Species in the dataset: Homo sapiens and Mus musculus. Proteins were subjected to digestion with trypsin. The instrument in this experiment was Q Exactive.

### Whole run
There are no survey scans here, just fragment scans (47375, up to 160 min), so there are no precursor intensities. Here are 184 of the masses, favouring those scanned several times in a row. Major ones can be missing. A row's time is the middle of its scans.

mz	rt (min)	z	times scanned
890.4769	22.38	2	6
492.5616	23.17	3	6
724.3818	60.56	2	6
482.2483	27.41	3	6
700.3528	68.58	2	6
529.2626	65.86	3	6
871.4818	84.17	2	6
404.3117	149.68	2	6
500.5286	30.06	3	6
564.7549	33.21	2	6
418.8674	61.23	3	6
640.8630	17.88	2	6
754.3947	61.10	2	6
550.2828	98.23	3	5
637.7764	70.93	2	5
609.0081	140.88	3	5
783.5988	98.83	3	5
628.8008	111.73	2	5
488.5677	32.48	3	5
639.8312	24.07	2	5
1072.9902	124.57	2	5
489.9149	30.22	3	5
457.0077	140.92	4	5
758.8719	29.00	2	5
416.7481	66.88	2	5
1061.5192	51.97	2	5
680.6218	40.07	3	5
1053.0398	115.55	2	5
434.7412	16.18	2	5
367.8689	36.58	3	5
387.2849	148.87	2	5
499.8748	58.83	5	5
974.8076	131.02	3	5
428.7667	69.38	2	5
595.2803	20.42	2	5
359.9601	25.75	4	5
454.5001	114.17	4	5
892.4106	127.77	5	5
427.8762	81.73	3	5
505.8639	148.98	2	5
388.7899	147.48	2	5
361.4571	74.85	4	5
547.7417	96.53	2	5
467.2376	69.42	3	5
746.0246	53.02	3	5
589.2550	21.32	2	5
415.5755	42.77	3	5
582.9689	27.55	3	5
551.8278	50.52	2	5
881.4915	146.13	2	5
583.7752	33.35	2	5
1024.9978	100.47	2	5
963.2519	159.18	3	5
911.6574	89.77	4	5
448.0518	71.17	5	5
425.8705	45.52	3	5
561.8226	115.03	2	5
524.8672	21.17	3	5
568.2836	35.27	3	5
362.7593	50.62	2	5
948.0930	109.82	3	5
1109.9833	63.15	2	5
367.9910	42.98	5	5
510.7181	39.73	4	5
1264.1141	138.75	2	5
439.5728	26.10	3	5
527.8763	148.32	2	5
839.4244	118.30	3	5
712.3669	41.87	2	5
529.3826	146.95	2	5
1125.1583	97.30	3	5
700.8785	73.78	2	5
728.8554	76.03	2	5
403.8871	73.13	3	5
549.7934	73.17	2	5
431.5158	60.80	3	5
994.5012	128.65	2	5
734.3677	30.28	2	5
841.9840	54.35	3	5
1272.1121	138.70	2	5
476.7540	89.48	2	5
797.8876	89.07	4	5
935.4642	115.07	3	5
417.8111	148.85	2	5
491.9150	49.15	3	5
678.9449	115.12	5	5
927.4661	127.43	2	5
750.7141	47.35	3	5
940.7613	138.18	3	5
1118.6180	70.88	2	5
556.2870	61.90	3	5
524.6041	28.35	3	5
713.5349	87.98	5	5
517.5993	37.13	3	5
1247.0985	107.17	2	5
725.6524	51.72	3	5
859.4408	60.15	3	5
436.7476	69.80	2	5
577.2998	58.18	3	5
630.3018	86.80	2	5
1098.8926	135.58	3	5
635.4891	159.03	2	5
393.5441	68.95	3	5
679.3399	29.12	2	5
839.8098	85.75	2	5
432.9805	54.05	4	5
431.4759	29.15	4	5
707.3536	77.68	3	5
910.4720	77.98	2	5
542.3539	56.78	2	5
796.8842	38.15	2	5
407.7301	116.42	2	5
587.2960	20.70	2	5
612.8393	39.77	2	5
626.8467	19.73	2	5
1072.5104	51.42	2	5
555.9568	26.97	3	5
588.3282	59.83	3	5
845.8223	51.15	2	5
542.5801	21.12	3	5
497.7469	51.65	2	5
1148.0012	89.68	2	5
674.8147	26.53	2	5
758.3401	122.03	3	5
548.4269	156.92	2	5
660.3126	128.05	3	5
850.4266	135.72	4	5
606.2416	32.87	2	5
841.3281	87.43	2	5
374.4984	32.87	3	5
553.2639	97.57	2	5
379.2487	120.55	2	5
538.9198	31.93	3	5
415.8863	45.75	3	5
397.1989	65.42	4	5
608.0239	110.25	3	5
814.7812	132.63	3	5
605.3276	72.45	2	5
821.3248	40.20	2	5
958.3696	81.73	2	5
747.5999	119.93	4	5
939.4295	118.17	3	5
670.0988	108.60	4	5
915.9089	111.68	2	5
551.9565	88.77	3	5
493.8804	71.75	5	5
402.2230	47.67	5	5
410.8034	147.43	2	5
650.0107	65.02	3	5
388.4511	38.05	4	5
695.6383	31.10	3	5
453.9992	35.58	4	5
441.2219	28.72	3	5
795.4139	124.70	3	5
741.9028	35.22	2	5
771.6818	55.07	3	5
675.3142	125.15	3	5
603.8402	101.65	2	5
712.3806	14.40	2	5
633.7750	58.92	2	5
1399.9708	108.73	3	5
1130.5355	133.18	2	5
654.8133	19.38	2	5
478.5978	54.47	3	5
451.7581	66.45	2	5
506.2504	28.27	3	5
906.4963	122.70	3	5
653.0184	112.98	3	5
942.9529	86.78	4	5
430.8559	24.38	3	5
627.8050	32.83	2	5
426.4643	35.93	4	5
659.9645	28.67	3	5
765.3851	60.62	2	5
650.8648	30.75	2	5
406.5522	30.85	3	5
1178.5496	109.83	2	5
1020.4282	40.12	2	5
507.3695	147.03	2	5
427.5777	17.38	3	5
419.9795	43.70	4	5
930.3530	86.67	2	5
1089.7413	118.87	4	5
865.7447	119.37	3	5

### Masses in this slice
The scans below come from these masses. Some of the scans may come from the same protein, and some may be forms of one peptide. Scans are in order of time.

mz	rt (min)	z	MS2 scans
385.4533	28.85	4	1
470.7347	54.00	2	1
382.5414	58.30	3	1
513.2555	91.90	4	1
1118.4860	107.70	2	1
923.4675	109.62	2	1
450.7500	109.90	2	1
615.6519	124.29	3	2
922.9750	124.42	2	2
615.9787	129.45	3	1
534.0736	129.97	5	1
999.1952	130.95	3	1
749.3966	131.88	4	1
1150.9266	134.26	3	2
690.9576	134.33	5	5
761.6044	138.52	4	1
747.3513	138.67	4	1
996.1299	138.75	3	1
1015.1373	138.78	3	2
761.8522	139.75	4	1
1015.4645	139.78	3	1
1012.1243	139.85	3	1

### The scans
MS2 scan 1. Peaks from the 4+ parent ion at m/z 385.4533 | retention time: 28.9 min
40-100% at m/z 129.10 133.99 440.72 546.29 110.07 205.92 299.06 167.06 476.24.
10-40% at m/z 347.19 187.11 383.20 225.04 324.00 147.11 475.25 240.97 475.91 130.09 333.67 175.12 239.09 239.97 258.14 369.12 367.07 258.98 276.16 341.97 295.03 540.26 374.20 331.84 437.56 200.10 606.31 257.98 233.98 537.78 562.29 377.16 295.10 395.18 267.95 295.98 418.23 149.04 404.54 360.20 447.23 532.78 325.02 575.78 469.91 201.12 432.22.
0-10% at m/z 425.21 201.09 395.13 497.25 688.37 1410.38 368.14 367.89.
Fragment matches:
110.07 → H immonium
129.10 → y1-H2O
130.09 → y1-NH3
147.11 → y1
200.10 → int(AGA)
201.12 → a2
258.14 → y2-H2O
276.16 → y2
331.84 → b8^3
347.19 → y3
404.54 → y11^3
418.23 → y4
437.56 → y12^3
447.23 → b4-H2O
475.25 → y5
475.91 → y13^3
476.24 → y13^3+i
497.25 → b8^2
532.78 → b9^2
537.78 → y10^2
546.29 → y6
606.31 → y11^2
Peptide: IDVHRKEN[+0.9840]AGAAEK [85%]; or IDVHR[+0.9840]KENAGAAEK [10%]

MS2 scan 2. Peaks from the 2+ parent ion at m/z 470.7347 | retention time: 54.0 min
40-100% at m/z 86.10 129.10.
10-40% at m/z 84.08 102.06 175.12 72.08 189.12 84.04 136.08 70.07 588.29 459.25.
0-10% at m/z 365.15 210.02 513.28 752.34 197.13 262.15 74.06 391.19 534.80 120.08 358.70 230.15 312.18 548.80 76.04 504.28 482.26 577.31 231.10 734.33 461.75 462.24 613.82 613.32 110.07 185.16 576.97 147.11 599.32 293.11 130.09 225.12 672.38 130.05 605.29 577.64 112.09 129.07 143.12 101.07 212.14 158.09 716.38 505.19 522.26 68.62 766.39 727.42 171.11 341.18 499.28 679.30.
Fragment matches:
74.06 → a1
76.04 → y1
84.04 → E-H2O immonium
84.08 → K-NH3 immonium
86.10 → L/I immonium
102.06 → E immonium
136.08 → Y immonium
171.11 → y2-H2O
189.12 → y2
212.14 → b2-H2O
230.15 → b2
522.26 → b4
605.29 → b5-H2O
734.33 → b6-H2O
752.34 → b6
Peptide: TKYETELG [55%]

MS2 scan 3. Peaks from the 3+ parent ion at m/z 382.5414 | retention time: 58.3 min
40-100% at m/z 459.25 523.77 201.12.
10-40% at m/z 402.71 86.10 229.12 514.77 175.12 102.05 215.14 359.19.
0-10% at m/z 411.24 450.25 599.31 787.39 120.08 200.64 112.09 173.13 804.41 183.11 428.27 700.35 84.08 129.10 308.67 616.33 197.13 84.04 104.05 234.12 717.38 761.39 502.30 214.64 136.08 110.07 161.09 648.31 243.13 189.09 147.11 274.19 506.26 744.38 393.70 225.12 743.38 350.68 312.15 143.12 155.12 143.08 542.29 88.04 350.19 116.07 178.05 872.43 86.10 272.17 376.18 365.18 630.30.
Fragment matches:
84.04 → E-H2O immonium
86.10 → L/I immonium
102.05 → E immonium
104.05 → M immonium
112.09 → R-NH3 immonium
161.09 → int(ST-CO)
175.12 → y1
189.09 → int(ST)
201.12 → a2
214.64 → y3^2
215.14 → int(EL-CO)
225.12 → int(EL-H2O)
229.12 → b2
243.13 → int(EL)
308.67 → y5^2
350.19 → y6-H2O^2
350.68 → y6-NH3^2
359.19 → y6^2
393.70 → y7-H2O^2
402.71 → y7^2
411.24 → y3-NH3
428.27 → y3
450.25 → y8-H2O^2
459.25 → y8^2
514.77 → y9-H2O^2
523.77 → y9^2
542.29 → y4-NH3
599.31 → y5-NH3
616.33 → y5
700.35 → y6-NH3
717.38 → y6
787.39 → y7-NH3
804.41 → y7
Peptide: VELSTGMPRR [99%]

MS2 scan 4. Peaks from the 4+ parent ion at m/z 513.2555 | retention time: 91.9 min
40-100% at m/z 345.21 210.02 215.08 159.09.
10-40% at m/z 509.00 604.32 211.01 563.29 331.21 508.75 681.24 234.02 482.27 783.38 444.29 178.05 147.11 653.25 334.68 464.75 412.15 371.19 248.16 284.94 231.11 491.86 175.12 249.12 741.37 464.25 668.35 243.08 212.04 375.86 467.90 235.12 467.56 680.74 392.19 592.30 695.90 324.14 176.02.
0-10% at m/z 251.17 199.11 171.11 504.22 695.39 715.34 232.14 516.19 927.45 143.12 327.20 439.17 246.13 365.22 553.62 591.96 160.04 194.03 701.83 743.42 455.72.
Fragment matches:
159.09 → W immonium
175.12 → y1
232.14 → y2
249.12 → a2
331.21 → y3
371.19 → y6^2
375.86 → y9^3
444.29 → y4
455.72 → y7-NH3^2
508.75 → precursor-H2O^4
509.00 → precursor-NH3^4
553.62 → y13^3
563.29 → y9^2
591.96 → y14^3
592.30 → y14^3+i
604.32 → y5
701.83 → y11^2
715.34 → b11-NH3^2
741.37 → y6
927.45 → y7
Peptide: EFDKKYNPTWHC[+57.0215]IVGR [99%]

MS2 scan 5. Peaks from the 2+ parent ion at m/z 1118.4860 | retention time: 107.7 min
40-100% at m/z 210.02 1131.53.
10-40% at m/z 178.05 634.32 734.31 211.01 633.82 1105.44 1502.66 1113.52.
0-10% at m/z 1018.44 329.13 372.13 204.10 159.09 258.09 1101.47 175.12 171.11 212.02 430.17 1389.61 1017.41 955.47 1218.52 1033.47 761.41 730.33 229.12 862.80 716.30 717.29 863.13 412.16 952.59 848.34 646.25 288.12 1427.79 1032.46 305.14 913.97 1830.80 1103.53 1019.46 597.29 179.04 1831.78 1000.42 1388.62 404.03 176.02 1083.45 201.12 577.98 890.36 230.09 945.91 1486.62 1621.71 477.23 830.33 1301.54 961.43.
Fragment matches:
171.11 → b2
204.10 → y2
288.12 → y3-NH3
305.14 → y3
329.13 → int(PC[+57.0215]A)
372.13 → int(PC[+57.0215]N)
430.17 → int(PC[+57.0215]AT)
477.23 → y5
597.29 → b6-H2O
716.30 → y7-H2O
717.29 → y7-NH3
730.33 → b7
734.31 → y7
848.34 → y8
890.36 → b8
1000.42 → b9-H2O
1018.44 → b9
1103.53 → a10
1105.44 → y10
1113.52 → b10-H2O
1131.53 → b10
1218.52 → y11
1388.62 → b12
1389.61 → b12+i
1502.66 → b13
1830.80 → b16
Peptide: GLLDSEDC[+57.0215]KLPC[+57.0215]NPC[+57.0215]ATTNA [99%]

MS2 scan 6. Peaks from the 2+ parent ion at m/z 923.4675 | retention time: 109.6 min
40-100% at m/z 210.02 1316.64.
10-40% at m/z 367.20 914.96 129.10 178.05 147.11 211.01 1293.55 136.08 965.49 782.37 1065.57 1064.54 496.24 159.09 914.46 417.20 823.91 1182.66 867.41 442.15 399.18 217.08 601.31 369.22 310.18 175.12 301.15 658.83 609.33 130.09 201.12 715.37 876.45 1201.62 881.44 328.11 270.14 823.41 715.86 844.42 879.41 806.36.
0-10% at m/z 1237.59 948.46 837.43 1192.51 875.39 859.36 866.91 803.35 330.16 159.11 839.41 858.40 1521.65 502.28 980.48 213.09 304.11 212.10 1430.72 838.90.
Fragment matches:
129.10 → y1-H2O
130.09 → y1-NH3
136.08 → Y immonium
147.11 → y1
201.12 → b2
217.08 → int(SE)
270.14 → b3-H2O
304.11 → int(SSE)
310.18 → y2
330.16 → int(SEL)
367.20 → y3
399.18 → b4-H2O
417.20 → b4
496.24 → y4
601.31 → y10^2
609.33 → y5
658.83 → y11^2
715.37 → y12^2
782.37 → b7
823.41 → y14^2
823.91 → y14^2+i
837.43 → y7
858.40 → y15-NH3^2
866.91 → y15^2
867.41 → y15^2+i
881.44 → b8
914.46 → precursor-H2O^2
914.96 → precursor-NH3^2
948.46 → y8-NH3
965.49 → y8
1201.62 → y10
1237.59 → b11
1316.64 → y11
Peptide: LSSELN[+0.9840]HVQEVLEGYK [99%]

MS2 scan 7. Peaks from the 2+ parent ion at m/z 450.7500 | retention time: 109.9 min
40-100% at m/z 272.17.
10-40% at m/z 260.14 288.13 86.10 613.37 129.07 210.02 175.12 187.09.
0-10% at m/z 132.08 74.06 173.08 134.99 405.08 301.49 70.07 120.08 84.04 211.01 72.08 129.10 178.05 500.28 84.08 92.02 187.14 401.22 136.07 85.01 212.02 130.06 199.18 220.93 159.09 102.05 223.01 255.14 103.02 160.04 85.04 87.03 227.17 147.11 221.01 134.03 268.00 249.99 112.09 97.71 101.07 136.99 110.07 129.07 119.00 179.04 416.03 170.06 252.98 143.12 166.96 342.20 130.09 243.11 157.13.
Fragment matches:
70.07 → P immonium
74.06 → T immonium
86.10 → L/I immonium
112.09 → R-NH3 immonium
159.09 → W immonium
175.12 → y1
199.18 → int(LL-CO)
227.17 → int(LL)
255.14 → y2-NH3
260.14 → a2
272.17 → y2
288.13 → b2
342.20 → int(LLD)
401.22 → b3
500.28 → y4
613.37 → y5
Peptide: WTLLDPR [85%]

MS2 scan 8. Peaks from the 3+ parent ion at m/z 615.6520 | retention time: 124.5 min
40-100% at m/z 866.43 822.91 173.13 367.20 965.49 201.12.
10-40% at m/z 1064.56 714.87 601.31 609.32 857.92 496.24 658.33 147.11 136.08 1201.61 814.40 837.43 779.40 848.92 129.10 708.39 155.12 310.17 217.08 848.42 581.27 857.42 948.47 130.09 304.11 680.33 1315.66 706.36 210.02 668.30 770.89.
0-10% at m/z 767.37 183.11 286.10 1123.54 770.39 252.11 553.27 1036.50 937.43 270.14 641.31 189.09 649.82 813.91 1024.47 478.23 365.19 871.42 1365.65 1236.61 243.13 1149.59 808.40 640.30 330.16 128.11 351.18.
Compared with scan 6, the neutral mass is about 0.99 Da lighter. Recurring here: that scan's y2, y3, y4, y5, y7, y8, y10 and y10^2. Moved by the same mass, divided by the ion's charge: scan 6's b11 to 1236.61, y11 to 1315.66, y11^2 to 658.33, y12^2 to 714.87, y14^2 to 822.91.
Fragment matches:
129.10 → y1-H2O
130.09 → y1-NH3
136.08 → Y immonium
147.11 → y1
173.13 → a2
183.11 → b2-H2O
189.09 → int(SE-CO)
201.12 → b2
217.08 → int(SE)
243.13 → int(EL)
252.11 → int(NH)
270.14 → b3-H2O
286.10 → int(SSE-H2O)
304.11 → int(SSE)
310.17 → y2
330.16 → int(SEL)
351.18 → int(NHV)
365.19 → int(LNH)
367.20 → y3
478.23 → y4-H2O
496.24 → y4
601.31 → y10^2
609.32 → y5
649.82 → y11-NH3^2
658.33 → y11^2
706.36 → y12-NH3^2
708.39 → y6
714.87 → y12^2
770.39 → y13-H2O^2
770.89 → y13-H2O^2+i
779.40 → y13^2
813.91 → y14-H2O^2
814.40 → y14-NH3^2
822.91 → y14^2
837.43 → y7
857.42 → y15-H2O^2
857.92 → y15-NH3^2
866.43 → y15^2
948.47 → y8-NH3
965.49 → y8
1064.56 → y9
1201.61 → y10
1236.61 → b11
1315.66 → y11
Peptide: LSSELNHVQEVLEGYK [99%]

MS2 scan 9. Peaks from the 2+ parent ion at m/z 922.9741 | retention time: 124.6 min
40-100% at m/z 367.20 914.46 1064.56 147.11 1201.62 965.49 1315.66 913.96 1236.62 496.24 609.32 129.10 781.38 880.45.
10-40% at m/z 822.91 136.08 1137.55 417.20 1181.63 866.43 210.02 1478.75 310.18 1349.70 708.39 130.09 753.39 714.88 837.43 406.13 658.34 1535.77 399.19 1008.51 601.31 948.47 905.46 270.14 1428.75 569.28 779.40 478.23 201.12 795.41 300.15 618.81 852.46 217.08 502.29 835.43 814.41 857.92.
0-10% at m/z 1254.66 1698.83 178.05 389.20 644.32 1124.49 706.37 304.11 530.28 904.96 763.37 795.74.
Same neutral mass as scan 8, in a different charge state and at about the same time. Shared peaks include that scan's y10, y10^2, y11, y11^2, y12^2, y13^2, y14^2 and y15^2.
Fragment matches:
129.10 → y1-H2O
130.09 → y1-NH3
136.08 → Y immonium
147.11 → y1
201.12 → b2
217.08 → int(SE)
270.14 → b3-H2O
300.15 → int(LEG)
304.11 → int(SSE)
310.18 → y2
367.20 → y3
389.20 → a4
399.19 → b4-H2O
417.20 → b4
478.23 → y4-H2O
496.24 → y4
502.29 → a5
530.28 → b5
569.28 → b10^2
601.31 → y10^2
609.32 → y5
618.81 → b11^2
644.32 → b6
658.34 → y11^2
708.39 → y6
714.88 → y12^2
753.39 → a7
763.37 → b7-H2O
779.40 → y13^2
781.38 → b7
814.41 → y14-NH3^2
822.91 → y14^2
837.43 → y7
852.46 → a8
857.92 → y15-NH3^2
866.43 → y15^2
880.45 → b8
913.96 → precursor-H2O^2
914.46 → precursor-NH3^2
948.47 → y8-NH3
965.49 → y8
1008.51 → b9
1064.56 → y9
1137.55 → b10
1201.62 → y10
1236.62 → b11
1315.66 → y11
1349.70 → b12
1428.75 → y12
1478.75 → b13
1535.77 → b14
1698.83 → b15
Peptide: LSSELNHVQEVLEGYK [99%]

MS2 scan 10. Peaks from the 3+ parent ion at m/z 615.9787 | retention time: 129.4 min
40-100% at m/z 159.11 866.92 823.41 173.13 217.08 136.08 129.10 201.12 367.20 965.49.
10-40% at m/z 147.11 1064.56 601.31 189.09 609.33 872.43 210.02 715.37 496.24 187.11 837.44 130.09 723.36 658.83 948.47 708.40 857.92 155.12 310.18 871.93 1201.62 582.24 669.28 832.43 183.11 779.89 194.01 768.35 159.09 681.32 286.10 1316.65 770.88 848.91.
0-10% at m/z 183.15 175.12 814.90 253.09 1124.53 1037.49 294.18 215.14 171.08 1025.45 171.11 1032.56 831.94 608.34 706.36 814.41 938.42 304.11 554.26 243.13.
The same neutral mass as scan 6, in a different charge state, but 20 min later. Shared peaks include that scan's y8, y10, y10^2, y11, y11^2, y12^2, y14^2 and y15^2.
Fragment matches:
129.10 → y1-H2O
130.09 → y1-NH3
136.08 → Y immonium
147.11 → y1
173.13 → a2
183.11 → b2-H2O
189.09 → int(SE-CO)
201.12 → b2
215.14 → int(EL-CO)
217.08 → int(SE)
243.13 → int(EL)
253.09 → int(N[+0.9840]H)
286.10 → int(SSE-H2O)
304.11 → int(SSE)
310.18 → y2
367.20 → y3
496.24 → y4
601.31 → y10^2
609.33 → y5
658.83 → y11^2
706.36 → y12-H2O^2
708.40 → y6
715.37 → y12^2
770.88 → y13-H2O^2
779.89 → y13^2
814.90 → y14-NH3^2
823.41 → y14^2
837.44 → y7
857.92 → y15-H2O^2
866.92 → y15^2
948.47 → y8-NH3
965.49 → y8
1064.56 → y9
1201.62 → y10
1316.65 → y11
Peptide: LSSELN[+0.9840]HVQEVLEGYK [99%]

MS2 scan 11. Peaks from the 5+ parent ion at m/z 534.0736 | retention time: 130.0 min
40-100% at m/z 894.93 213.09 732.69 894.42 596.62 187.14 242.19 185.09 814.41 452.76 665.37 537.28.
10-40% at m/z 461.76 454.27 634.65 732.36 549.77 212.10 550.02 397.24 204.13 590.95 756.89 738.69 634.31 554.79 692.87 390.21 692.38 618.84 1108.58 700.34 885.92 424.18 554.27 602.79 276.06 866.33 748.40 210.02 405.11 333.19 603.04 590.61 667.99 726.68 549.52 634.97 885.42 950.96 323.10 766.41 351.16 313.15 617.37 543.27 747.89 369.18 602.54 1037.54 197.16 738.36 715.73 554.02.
Fragment matches: no ion series assigned
Peptide: no peptide assigned

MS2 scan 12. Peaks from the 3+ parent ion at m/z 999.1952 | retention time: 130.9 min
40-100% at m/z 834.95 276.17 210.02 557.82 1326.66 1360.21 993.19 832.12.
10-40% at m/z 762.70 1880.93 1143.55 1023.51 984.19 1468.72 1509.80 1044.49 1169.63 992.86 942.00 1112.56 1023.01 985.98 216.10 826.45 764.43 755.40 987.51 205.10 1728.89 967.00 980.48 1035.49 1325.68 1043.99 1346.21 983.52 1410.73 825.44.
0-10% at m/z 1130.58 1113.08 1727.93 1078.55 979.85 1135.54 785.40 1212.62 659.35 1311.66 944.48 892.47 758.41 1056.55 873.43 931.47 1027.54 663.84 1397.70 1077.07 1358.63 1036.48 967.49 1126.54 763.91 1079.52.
Fragment matches:
216.10 → b2
276.17 → y2
557.82 → y9^2
663.84 → b12^2
755.40 → y13-NH3^2
763.91 → y13^2
826.45 → y15-NH3^2
834.95 → y15^2
892.47 → y16^2
942.00 → y17^2
983.52 → b9
992.86 → precursor-H2O^3
993.19 → precursor-NH3^3
1112.56 → b10
1113.08 → y20^2
1169.63 → y21^2
1212.62 → y10-NH3
1326.66 → b12
1360.21 → b25^2
1397.70 → b13
1410.73 → b26^2
1468.72 → b14
1509.80 → y13-NH3
1880.93 → b18
Peptide: SQLGDRLNVEVDAAPTVDLNRVLNETR picked at isotope +1 [90%]

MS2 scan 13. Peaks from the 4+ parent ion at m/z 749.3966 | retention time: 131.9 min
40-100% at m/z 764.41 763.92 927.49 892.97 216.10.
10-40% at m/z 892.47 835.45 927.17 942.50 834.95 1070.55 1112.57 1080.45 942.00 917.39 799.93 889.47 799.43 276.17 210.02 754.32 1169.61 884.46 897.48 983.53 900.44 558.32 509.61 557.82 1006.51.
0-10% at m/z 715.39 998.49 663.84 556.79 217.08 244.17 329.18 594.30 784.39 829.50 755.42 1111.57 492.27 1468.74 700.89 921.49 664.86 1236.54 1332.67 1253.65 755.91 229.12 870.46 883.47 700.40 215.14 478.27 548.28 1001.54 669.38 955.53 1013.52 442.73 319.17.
Fragment matches:
216.10 → b2
229.12 → int(VE)
276.17 → y2
329.18 → b3
442.73 → b8^2
492.27 → b9^2
509.61 → y13^3
548.28 → b10-NH3^2
556.79 → b10^2
557.82 → y9^2
558.32 → y9^2+i
663.84 → b12^2
664.86 → y11^2
715.39 → y12^2
763.92 → y13^2
764.41 → y13^2+i
799.43 → y14^2
799.93 → y14^2+i
834.95 → y15^2
835.45 → y15^2+i
870.46 → y23^3
883.47 → b17^2
884.46 → b8
889.47 → y24^3
892.47 → y16^2
892.97 → y16^2+i
927.17 → y25^3
927.49 → y25^3+i
942.00 → y17^2
942.50 → y17^2+i
955.53 → a9
983.53 → b9
1001.54 → y8
1006.51 → y18^2
1112.57 → b10
1169.61 → y21^2
1468.74 → b14
Peptide: SQLGDRLNVEVDAAPTVDLNRVLNETR [99%]

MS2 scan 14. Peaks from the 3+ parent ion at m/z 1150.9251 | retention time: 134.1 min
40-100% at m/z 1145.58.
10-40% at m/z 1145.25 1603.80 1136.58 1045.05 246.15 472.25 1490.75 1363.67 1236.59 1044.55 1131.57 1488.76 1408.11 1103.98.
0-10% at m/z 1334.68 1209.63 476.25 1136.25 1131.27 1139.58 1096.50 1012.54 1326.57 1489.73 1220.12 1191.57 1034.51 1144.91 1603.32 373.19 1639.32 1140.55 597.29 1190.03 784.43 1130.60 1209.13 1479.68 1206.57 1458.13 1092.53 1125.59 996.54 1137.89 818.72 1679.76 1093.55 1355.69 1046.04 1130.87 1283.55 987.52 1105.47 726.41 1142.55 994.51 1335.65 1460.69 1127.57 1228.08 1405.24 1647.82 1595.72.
Fragment matches:
246.15 → y2
472.25 → int(LRDS)
476.25 → y4
784.43 → b7
1012.54 → b9
1034.51 → y9
1044.55 → b18^2
1045.05 → b18^2+i
1144.91 → precursor-H2O^3
1145.25 → precursor-NH3^3
1145.58 → precursor-NH3^3+i
1209.13 → b21^2
1209.63 → b21^2+i
1220.12 → y21^2
1363.67 → y12
1460.69 → y13-H2O
1490.75 → y26^2
1603.32 → b28^2
1639.32 → y29-NH3^2
1647.82 → y29^2
Peptide: RTVNALEVELQAQHNLRDSLENTLTETEAR [90%]

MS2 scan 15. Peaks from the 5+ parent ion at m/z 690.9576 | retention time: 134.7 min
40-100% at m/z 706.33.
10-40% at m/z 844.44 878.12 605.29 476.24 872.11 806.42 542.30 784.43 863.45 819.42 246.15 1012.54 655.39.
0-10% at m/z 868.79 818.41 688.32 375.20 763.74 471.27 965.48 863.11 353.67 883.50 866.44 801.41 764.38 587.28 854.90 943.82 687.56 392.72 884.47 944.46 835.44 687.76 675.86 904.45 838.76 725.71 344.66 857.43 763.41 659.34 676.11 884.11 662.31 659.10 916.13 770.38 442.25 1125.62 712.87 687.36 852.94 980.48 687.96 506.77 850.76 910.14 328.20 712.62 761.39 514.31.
The same neutral mass as scan 14, at another charge. The peaks in common include that scan's b7, b9, y2 and y4.
Fragment matches:
246.15 → y2
328.20 → b6^2
344.66 → y6-H2O^2
353.67 → y6^2
375.20 → y3
392.72 → b7^2
442.25 → b8^2
471.27 → b4
476.24 → y4
506.77 → b9^2
514.31 → a5
542.30 → b5
587.28 → y5-H2O
605.29 → y5
655.39 → b6
687.36 → precursor-H2O^5
687.56 → precursor-NH3^5
687.76 → precursor-NH3^5+i
687.96 → precursor-NH3^5+2i
688.32 → y6-H2O
706.33 → y6
725.71 → b19^3
763.41 → b20^3
763.74 → b20^3+i
784.43 → b7
801.41 → y7-H2O
806.42 → b21^3
819.42 → y7
844.44 → b22^3
863.45 → precursor^4
878.12 → b23^3
883.50 → b8
1012.54 → b9
1125.62 → b10
Peptide: RTVNALEVELQAQHNLRDSLENTLTETEAR [99%]

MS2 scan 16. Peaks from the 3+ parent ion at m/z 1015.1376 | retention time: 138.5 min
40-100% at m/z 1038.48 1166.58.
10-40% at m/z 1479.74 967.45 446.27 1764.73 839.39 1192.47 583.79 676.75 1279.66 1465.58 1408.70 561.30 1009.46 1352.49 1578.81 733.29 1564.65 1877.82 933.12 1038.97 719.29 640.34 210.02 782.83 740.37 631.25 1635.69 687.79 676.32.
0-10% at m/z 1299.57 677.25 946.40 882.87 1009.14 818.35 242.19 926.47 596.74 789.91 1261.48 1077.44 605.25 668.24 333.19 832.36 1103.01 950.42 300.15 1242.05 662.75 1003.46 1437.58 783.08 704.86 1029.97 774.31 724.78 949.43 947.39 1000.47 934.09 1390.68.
Fragment matches:
242.19 → int(IK)
300.15 → int(VAE)
333.19 → y3
446.27 → y4
561.30 → y5
583.79 → y10^2
596.74 → b10^2
640.34 → y11^2
668.24 → b11-NH3^2
676.32 → y6
676.75 → b11^2
704.86 → y12^2
724.78 → b12-NH3^2
733.29 → b12^2
740.37 → y13^2
774.31 → b13-NH3^2
782.83 → b13^2
789.91 → y14^2
818.35 → b14^2
832.36 → b7
839.39 → y7
882.87 → b15^2
926.47 → y16^2
933.12 → y24^3
946.40 → b8
949.43 → y8-H2O
950.42 → y8-NH3
967.45 → y8
1003.46 → b17^2
1009.46 → precursor-NH3^3
1029.97 → b18-H2O^2
1038.48 → y9
1038.97 → b18^2
1077.44 → b9
1103.01 → b19^2
1166.58 → y10
1192.47 → b10
1242.05 → b21^2
1279.66 → y11
1299.57 → b22^2
1352.49 → b11
1390.68 → y12-H2O
1408.70 → y12
1437.58 → a12
1465.58 → b12
1479.74 → y13
1564.65 → b13
1578.81 → y14
1635.69 → b14
1764.73 → b15
1877.82 → b16
Peptide: MDNSRDLNMDC[+57.0215]IVAEIKAQYDDIASR [99%]

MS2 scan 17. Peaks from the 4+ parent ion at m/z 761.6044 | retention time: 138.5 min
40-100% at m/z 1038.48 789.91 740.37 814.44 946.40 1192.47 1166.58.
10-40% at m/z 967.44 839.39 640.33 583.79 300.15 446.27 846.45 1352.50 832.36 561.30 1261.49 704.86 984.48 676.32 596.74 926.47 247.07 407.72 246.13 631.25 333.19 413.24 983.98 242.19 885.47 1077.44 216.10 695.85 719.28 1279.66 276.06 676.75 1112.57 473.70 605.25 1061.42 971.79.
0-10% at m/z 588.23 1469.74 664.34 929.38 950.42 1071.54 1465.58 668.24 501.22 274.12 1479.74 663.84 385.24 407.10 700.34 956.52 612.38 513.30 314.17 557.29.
Same neutral mass as scan 16, in a different charge state and at about the same time. The peaks in common include that scan's y10^2, y11, y11^2, y12^2, y13, y13^2, y14^2 and y16^2.
Fragment matches:
242.19 → int(IK)
246.13 → int(C[+57.0215]I-CO)
247.07 → b2
274.12 → int(C[+57.0215]I)
276.06 → int(DC[+57.0215])
300.15 → int(VAE)
314.17 → int(AEI)
333.19 → y3
407.10 → int(MDC[+57.0215])
413.24 → int(IVAE)
446.27 → y4
473.70 → b8^2
561.30 → y5
583.79 → y10^2
588.23 → b10-NH3^2
596.74 → b10^2
640.33 → y11^2
668.24 → b11-NH3^2
676.32 → y6
676.75 → b11^2
695.85 → y12-H2O^2
704.86 → y12^2
719.28 → b6
740.37 → y13^2
789.91 → y14^2
832.36 → b7
839.39 → y7
846.45 → y15^2
926.47 → y16^2
929.38 → b8-NH3
946.40 → b8
950.42 → y8-NH3
967.44 → y8
983.98 → y17^2
984.48 → y17^2+i
1038.48 → y9
1077.44 → b9
1166.58 → y10
1192.47 → b10
1279.66 → y11
1352.50 → b11
1465.58 → b12
1479.74 → y13
Peptide: MDNSRDLNMDC[+57.0215]IVAEIKAQYDDIASR [99%]
Probably mixed in: SQLGDRLNVEVDAAPTVDLNR/3 at m/z 761.39, with b2 216.10, b5 501.22, y7 814.44, y8 885.47, y9 956.52, y10 1071.54, b10 1112.57

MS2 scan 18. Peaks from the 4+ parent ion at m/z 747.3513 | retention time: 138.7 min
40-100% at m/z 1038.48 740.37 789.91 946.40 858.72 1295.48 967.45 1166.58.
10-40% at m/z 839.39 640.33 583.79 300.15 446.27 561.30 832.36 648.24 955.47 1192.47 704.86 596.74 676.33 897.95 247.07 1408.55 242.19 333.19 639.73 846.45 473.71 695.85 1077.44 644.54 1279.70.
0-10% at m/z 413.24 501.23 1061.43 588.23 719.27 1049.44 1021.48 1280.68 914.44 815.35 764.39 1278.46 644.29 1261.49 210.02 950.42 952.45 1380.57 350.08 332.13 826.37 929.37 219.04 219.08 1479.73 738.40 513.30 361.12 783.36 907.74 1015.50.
Compared with scan 17, this peptide measures about 57.01 Da lighter. Recurring here: that scan's y10, y10^2, y11^2, y12^2, y13, y13^2, y14^2 and y15^2. Shifted by that mass, divided by the ion's charge: that scan's b11 to 1295.48, b11^2 to 648.24, y16^2 to 897.95, y17^2 to 955.47.
Fragment matches:
219.04 → int(DC)
219.08 → a2
242.19 → int(IK)
247.07 → b2
300.15 → int(VAE)
332.13 → int(DCI)
333.19 → y3
350.08 → int(MDC)
361.12 → b3
413.24 → int(IVAE)
446.27 → y4
473.71 → b8^2
561.30 → y5
583.79 → y10^2
588.23 → b10-NH3^2
596.74 → b10^2
639.73 → b11-NH3^2
640.33 → y11^2
648.24 → b11^2
676.33 → y6
695.85 → y12-H2O^2
704.86 → y12^2
719.27 → b6
740.37 → y13^2
789.91 → y14^2
832.36 → b7
839.39 → y7
846.45 → y15^2
897.95 → y16^2
929.37 → b8-NH3
946.40 → b8
950.42 → y8-NH3
952.45 → y25^3
955.47 → y17^2
967.45 → y8
1038.48 → y9
1049.44 → a9
1077.44 → b9
1166.58 → y10
1192.47 → b10
1295.48 → b11
1479.73 → y13
Peptide: MDNSRDLNMDCIVAEIKAQYDDIASR [99%]

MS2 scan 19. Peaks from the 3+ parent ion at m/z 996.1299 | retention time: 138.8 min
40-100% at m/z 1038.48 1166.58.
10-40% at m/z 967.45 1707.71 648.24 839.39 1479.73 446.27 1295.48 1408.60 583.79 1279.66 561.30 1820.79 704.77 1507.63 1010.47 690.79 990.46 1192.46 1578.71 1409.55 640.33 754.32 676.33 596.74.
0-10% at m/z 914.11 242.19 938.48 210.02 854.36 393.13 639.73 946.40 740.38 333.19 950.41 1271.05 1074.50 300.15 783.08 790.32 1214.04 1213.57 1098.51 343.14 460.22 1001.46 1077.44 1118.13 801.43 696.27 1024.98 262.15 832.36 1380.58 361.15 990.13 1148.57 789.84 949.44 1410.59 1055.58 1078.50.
Same neutral mass as scan 18, at another charge and at about the same time. Recurring here: that scan's y7, y8, y9, y10, y10^2, y11^2, y13 and y13^2.
Fragment matches:
242.19 → int(IK)
262.15 → y2
300.15 → int(VAE)
333.19 → y3
446.27 → y4
561.30 → y5
583.79 → y10^2
596.74 → b10^2
639.73 → b11-NH3^2
640.33 → y11^2
648.24 → b11^2
676.33 → y6
696.27 → b12-NH3^2
740.38 → y13^2
754.32 → b13^2
789.84 → b14^2
832.36 → b7
839.39 → y7
854.36 → b15^2
914.11 → y24^3
946.40 → b8
949.44 → y8-H2O
950.41 → y8-NH3
967.45 → y8
990.46 → precursor-NH3^3
1001.46 → b18-H2O^2
1010.47 → b18^2
1038.48 → y9
1074.50 → b19^2
1077.44 → b9
1148.57 → y10-H2O
1166.58 → y10
1192.46 → b10
1271.05 → b22^2
1279.66 → y11
1295.48 → b11
1479.73 → y13
1507.63 → b13
1707.71 → b15
1820.79 → b16
Peptide: MDNSRDLNMDCIVAEIKAQYDDIASR [99%]

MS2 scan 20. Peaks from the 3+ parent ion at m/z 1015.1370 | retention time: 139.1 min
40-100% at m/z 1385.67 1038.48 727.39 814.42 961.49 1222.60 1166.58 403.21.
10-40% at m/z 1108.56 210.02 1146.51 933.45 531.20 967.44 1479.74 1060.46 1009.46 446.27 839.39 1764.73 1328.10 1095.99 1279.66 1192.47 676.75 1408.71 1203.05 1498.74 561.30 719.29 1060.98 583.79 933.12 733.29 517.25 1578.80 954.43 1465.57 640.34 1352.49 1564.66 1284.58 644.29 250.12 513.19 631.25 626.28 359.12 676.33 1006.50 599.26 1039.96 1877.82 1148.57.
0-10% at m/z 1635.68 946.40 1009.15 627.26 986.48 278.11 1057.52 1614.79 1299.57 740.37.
The same neutral mass as scan 17, at another charge. Shared peaks include scan 17's y8, y9, y10, y10^2, y11, y11^2, y13 and y13^2.
Fragment matches:
446.27 → y4
561.30 → y5
583.79 → y10^2
640.34 → y11^2
676.33 → y6
676.75 → b11^2
719.29 → b6
733.29 → b12^2
740.37 → y13^2
839.39 → y7
933.12 → y24^3
933.45 → y24^3+i
946.40 → b8
967.44 → y8
1009.46 → precursor-NH3^3
1038.48 → y9
1148.57 → y10-H2O
1166.58 → y10
1192.47 → b10
1279.66 → y11
1299.57 → b22^2
1352.49 → b11
1408.71 → y12
1465.57 → b12
1479.74 → y13
1564.66 → b13
1578.80 → y14
1635.68 → b14
1764.73 → b15
1877.82 → b16
Peptide: MDNSRDLNMDC[+57.0215]IVAEIKAQYDDIASR [99%]

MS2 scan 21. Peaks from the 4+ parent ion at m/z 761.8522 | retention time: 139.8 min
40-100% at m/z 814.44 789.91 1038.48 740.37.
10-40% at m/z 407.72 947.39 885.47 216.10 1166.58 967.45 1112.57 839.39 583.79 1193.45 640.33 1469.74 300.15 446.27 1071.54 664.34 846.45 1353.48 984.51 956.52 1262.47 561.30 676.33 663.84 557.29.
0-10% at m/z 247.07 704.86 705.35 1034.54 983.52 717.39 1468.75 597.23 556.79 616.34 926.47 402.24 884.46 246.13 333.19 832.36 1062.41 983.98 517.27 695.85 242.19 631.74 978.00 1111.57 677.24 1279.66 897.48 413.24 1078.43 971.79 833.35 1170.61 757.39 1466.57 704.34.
Relative to scan 16, the neutral mass is about 0.99 Da heavier. Shared peaks include that scan's y10, y10^2, y11, y11^2, y12^2, y13^2, y14^2 and y16^2. Shifted by that mass, divided by the ion's charge: that scan's b8 to 947.39, b9 to 1078.43, b10 to 1193.45, b10^2 to 597.23, b11 to 1353.48.
Fragment matches:
242.19 → int(IK)
247.07 → b2
300.15 → int(VAE)
333.19 → y3
446.27 → y4
561.30 → y5
583.79 → y10^2
597.23 → b10^2
640.33 → y11^2
676.33 → y6
695.85 → y12-H2O^2
704.86 → y12^2
705.35 → y12^2+i
740.37 → y13^2
789.91 → y14^2
832.36 → b7
839.39 → y7
846.45 → y15^2
926.47 → y16^2
947.39 → b8
967.45 → y8
971.79 → y25^3
983.98 → y17^2
1038.48 → y9
1078.43 → b9
1166.58 → y10
1193.45 → b10
1279.66 → y11
1353.48 → b11
1466.57 → b12
Peptide: MDNSRDLN[+0.9840]MDC[+57.0215]IVAEIKAQYDDIASR [60%]; or MDN[+0.9840]SRDLNMDC[+57.0215]IVAEIKAQYDDIASR [35%]

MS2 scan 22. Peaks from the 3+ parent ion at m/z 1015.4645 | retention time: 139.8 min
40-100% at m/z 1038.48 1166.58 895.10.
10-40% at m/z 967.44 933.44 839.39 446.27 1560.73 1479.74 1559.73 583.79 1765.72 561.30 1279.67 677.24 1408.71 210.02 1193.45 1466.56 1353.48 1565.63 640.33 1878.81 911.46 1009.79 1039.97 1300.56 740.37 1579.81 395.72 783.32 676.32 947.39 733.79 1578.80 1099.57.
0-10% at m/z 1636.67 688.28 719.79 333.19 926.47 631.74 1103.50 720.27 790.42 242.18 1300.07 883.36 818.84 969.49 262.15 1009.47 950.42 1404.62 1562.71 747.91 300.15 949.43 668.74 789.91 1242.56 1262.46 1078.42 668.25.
Fragment matches:
242.18 → int(IK)
262.15 → y2
300.15 → int(VAE)
333.19 → y3
446.27 → y4
561.30 → y5
583.79 → y10^2
640.33 → y11^2
668.74 → b11-NH3^2
676.32 → y6
677.24 → b11^2
733.79 → b12^2
740.37 → y13^2
783.32 → b13^2
789.91 → y14^2
818.84 → b14^2
839.39 → y7
883.36 → b15^2
926.47 → y16^2
933.44 → y24^3
947.39 → b8
949.43 → y8-H2O
950.42 → y8-NH3
967.44 → y8
1009.47 → precursor-H2O^3
1009.79 → precursor-NH3^3
1038.48 → y9
1078.42 → b9
1103.50 → b19^2
1166.58 → y10
1193.45 → b10
1279.67 → y11
1300.07 → b22^2
1300.56 → b22^2+i
1353.48 → b11
1408.71 → y12
1466.56 → b12
1479.74 → y13
1565.63 → b13
1578.80 → y14
1579.81 → y14+i
1636.67 → b14
1765.72 → b15
1878.81 → b16
Peptide: MDNSRDLN[+0.9840]MDC[+57.0215]IVAEIKAQYDDIASR [50%]; or MDN[+0.9840]SRDLNMDC[+57.0215]IVAEIKAQYDDIASR [45%]

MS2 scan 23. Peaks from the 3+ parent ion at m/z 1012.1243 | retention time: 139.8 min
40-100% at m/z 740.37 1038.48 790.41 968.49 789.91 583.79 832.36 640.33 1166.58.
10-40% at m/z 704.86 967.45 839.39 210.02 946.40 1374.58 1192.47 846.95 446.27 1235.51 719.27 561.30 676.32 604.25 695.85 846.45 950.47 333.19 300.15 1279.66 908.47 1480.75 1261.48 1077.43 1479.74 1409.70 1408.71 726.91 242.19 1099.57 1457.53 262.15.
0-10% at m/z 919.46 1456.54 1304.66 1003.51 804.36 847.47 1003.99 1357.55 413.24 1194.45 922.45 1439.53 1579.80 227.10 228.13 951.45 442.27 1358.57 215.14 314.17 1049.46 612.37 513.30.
Relative to scan 17, the neutral mass is about 9.04 Da lighter. The peaks in common include that scan's y10^2, y11, y11^2, y12^2, y13, y13^2, y14^2 and y15^2. Shifted by that mass: that scan's b12 to 1456.54.
Fragment matches:
228.13 → int(LN)
242.19 → int(IK)
262.15 → y2
300.15 → int(VAE)
314.17 → int(AEI)
333.19 → y3
413.24 → int(IVAE)
442.27 → int(AEIK)
446.27 → y4
561.30 → y5
583.79 → y10^2
604.25 → b5
640.33 → y11^2
676.32 → y6
695.85 → y12-H2O^2
704.86 → y12^2
719.27 → b6
740.37 → y13^2
789.91 → y14^2
790.41 → y14^2+i
804.36 → a7
832.36 → b7
839.39 → y7
846.45 → y15^2
846.95 → y15^2+i
946.40 → b8
967.45 → y8
1038.48 → y9
1077.43 → b9
1166.58 → y10
1192.47 → b10
1279.66 → y11
1408.71 → y12
1409.70 → y12+i
1439.53 → b12-NH3
1456.54 → b12
1479.74 → y13
1480.75 → y13+i
Peptide: MDNSRDLNMDC[+47.9847]IVAEIKAQYDDIASR [90%]

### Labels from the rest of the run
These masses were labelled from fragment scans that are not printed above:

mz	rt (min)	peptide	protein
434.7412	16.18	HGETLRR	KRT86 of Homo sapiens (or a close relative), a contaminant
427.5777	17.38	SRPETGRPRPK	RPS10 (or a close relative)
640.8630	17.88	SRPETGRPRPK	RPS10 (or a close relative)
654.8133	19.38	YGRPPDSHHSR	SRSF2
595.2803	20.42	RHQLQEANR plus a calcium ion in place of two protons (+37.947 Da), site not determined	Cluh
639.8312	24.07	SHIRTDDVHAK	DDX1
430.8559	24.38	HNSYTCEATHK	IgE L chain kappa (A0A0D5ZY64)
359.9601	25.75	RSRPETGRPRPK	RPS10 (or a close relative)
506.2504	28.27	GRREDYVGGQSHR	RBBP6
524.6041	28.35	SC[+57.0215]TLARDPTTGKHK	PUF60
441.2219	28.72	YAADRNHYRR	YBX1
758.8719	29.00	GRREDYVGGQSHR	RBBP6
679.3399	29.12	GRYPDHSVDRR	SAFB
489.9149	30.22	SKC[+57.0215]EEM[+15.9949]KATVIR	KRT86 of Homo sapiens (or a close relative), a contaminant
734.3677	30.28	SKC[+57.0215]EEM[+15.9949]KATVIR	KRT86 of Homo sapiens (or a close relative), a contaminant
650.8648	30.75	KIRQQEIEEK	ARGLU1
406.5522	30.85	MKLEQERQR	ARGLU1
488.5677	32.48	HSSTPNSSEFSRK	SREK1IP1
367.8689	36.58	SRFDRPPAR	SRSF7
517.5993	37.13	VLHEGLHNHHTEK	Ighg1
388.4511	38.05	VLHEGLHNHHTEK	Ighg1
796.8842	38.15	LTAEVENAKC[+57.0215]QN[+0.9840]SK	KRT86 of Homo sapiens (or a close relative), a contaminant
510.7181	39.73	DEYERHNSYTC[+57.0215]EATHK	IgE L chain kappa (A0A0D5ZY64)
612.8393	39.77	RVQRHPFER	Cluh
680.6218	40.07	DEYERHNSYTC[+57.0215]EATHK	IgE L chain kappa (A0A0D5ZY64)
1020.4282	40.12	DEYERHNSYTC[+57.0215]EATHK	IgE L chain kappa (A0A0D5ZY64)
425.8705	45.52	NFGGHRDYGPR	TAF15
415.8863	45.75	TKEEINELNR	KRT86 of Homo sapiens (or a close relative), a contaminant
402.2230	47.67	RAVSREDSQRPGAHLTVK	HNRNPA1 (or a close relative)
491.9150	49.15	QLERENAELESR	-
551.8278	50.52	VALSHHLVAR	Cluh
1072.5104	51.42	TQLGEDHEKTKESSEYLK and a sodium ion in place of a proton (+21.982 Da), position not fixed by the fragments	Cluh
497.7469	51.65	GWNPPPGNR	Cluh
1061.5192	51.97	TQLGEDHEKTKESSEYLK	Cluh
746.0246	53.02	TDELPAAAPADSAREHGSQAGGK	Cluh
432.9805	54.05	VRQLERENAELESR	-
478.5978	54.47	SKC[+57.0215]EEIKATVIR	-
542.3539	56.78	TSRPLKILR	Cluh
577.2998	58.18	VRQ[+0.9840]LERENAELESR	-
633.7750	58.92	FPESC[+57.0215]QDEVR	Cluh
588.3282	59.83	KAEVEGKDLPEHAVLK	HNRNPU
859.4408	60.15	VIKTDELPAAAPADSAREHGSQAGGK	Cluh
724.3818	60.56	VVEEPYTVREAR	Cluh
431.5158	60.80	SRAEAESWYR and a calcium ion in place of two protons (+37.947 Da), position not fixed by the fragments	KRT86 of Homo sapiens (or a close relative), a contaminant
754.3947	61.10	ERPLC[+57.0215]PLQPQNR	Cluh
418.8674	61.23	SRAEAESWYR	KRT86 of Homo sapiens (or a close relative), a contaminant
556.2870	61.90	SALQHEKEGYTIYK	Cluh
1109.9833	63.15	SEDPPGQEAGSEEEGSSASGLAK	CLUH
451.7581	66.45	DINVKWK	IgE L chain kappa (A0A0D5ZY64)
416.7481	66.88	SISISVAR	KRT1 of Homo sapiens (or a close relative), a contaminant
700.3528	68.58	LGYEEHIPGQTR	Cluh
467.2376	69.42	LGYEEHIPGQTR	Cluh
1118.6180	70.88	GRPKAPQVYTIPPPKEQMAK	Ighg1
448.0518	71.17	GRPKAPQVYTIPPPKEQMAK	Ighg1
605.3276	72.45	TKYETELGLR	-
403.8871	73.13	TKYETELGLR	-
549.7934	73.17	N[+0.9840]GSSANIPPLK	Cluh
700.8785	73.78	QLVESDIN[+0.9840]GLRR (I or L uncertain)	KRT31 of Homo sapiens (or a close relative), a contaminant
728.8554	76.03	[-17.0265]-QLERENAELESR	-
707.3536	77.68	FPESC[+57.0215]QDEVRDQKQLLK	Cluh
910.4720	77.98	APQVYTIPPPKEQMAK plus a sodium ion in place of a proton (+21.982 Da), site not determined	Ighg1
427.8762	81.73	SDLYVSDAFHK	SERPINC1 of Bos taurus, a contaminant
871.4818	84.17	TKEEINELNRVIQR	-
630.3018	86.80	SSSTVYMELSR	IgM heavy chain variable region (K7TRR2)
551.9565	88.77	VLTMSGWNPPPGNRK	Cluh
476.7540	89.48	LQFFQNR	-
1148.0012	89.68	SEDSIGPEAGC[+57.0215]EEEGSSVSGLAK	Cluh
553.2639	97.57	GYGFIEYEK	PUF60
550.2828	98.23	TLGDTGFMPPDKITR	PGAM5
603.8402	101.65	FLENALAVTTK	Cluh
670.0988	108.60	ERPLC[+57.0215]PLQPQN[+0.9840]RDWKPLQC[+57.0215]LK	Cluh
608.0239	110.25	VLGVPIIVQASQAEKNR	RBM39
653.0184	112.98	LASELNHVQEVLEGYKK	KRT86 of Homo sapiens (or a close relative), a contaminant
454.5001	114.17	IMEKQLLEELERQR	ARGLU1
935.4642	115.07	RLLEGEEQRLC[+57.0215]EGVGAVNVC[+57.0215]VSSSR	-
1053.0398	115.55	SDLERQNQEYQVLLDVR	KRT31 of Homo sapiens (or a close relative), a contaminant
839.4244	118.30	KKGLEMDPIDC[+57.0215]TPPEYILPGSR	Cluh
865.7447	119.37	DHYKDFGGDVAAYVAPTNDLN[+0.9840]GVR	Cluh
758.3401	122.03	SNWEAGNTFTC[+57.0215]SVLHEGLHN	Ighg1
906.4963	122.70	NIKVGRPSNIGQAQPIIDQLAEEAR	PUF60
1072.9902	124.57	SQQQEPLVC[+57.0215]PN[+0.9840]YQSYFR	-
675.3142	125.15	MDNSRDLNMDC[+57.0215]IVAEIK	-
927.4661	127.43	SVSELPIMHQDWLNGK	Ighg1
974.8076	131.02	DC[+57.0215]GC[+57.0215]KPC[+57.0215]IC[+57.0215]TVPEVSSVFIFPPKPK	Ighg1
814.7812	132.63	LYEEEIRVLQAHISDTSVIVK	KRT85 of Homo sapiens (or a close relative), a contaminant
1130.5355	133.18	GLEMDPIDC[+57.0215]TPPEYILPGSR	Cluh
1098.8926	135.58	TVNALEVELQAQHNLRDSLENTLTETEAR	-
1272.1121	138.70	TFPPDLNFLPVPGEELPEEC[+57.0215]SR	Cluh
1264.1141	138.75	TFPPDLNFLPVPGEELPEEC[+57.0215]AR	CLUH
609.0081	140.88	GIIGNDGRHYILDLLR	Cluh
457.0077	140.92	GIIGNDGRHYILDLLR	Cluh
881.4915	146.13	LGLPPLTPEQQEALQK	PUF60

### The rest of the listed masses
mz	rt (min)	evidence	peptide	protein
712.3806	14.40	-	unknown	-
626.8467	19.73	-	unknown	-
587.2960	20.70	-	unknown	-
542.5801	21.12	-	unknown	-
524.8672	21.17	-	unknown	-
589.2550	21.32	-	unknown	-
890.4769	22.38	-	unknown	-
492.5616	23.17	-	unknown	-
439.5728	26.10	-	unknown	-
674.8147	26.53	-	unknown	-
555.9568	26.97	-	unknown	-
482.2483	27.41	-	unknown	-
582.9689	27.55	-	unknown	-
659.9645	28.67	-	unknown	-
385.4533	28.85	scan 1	IDVHRKEN[+0.9840]AGAAEK (site uncertain)	IGF2BP3 (or a close relative)
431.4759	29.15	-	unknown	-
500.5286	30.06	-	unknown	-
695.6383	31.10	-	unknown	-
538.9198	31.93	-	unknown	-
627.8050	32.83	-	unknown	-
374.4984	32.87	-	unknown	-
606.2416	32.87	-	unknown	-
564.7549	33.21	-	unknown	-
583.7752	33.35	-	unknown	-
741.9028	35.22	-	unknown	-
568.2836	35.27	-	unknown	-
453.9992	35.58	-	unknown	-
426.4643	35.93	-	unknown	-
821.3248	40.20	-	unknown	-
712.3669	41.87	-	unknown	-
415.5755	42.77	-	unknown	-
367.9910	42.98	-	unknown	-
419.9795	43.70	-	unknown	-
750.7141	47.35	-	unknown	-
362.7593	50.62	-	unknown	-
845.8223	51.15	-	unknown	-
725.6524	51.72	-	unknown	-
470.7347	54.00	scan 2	TKYETELG (uncertain)	-
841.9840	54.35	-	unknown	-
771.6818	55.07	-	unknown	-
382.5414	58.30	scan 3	VELSTGMPRR	SRSF7
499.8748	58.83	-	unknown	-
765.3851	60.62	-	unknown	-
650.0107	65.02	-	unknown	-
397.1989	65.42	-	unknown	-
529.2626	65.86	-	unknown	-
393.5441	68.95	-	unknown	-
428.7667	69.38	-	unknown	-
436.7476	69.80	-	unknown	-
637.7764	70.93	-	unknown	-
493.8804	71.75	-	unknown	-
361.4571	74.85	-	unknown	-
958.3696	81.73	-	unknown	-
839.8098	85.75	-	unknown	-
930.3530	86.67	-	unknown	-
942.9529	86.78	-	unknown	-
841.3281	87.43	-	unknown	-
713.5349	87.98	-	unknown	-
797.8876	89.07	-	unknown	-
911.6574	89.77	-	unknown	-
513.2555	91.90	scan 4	EFDKKYNPTWHC[+57.0215]IVGR	DYNLL1 (or a close relative)
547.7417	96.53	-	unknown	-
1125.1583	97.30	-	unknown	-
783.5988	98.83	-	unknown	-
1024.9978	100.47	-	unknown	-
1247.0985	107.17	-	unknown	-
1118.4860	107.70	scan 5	GLLDSEDC[+57.0215]KLPC[+57.0215]NPC[+57.0215]ATTNA	-
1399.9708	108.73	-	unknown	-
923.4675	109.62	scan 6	LSSELN[+0.9840]HVQEVLEGYK	-
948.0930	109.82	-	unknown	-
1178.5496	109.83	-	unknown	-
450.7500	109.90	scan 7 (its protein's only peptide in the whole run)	WTLLDPR	Cyp27a1 (rests on one peptide)
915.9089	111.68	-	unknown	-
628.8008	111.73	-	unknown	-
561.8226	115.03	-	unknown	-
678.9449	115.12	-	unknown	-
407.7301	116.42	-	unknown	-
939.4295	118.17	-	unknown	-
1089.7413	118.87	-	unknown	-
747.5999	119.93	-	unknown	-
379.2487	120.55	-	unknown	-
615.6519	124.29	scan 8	LSSELNHVQEVLEGYK	-
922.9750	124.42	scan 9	LSSELNHVQEVLEGYK	-
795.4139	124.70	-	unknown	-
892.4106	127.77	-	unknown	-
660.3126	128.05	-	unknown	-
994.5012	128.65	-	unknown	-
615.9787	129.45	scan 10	LSSELN[+0.9840]HVQEVLEGYK	-
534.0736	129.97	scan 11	unknown	-
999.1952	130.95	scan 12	SQLGDRLNVEVDAAPTVDLNRVLNETR picked at isotope +1	-
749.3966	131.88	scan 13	SQLGDRLNVEVDAAPTVDLNRVLNETR	-
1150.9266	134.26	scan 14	RTVNALEVELQAQHNLRDSLENTLTETEAR	-
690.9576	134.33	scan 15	RTVNALEVELQAQHNLRDSLENTLTETEAR	-
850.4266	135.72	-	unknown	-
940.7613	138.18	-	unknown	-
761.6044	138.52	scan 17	MDNSRDLNMDC[+57.0215]IVAEIKAQYDDIASR	-
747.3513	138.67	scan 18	MDNSRDLNMDCIVAEIKAQYDDIASR	-
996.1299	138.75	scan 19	MDNSRDLNMDCIVAEIKAQYDDIASR	-
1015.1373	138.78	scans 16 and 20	MDNSRDLNMDC[+57.0215]IVAEIKAQYDDIASR	-
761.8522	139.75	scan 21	MDNSRDLN[+0.9840]MDC[+57.0215]IVAEIKAQYDDIASR (site uncertain)	-
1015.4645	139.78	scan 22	MDNSRDLN[+0.9840]MDC[+57.0215]IVAEIKAQYDDIASR (site uncertain)	-
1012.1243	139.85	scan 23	MDNSRDLNMDC[+47.9847]IVAEIKAQYDDIASR	-
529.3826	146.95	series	likely an ethoxylated polymer, in a series 44.026 Da apart in neutral mass	-
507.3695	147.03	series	likely an ethoxylated polymer, in a series 44.026 Da apart in neutral mass	-
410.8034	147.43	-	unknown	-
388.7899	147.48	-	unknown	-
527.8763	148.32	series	likely an ethoxylated polymer, in a series 44.026 Da apart in neutral mass	-
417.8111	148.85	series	likely an ethoxylated polymer, in a series 44.026 Da apart in neutral mass	-
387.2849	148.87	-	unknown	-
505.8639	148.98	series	likely an ethoxylated polymer, in a series 44.026 Da apart in neutral mass	-
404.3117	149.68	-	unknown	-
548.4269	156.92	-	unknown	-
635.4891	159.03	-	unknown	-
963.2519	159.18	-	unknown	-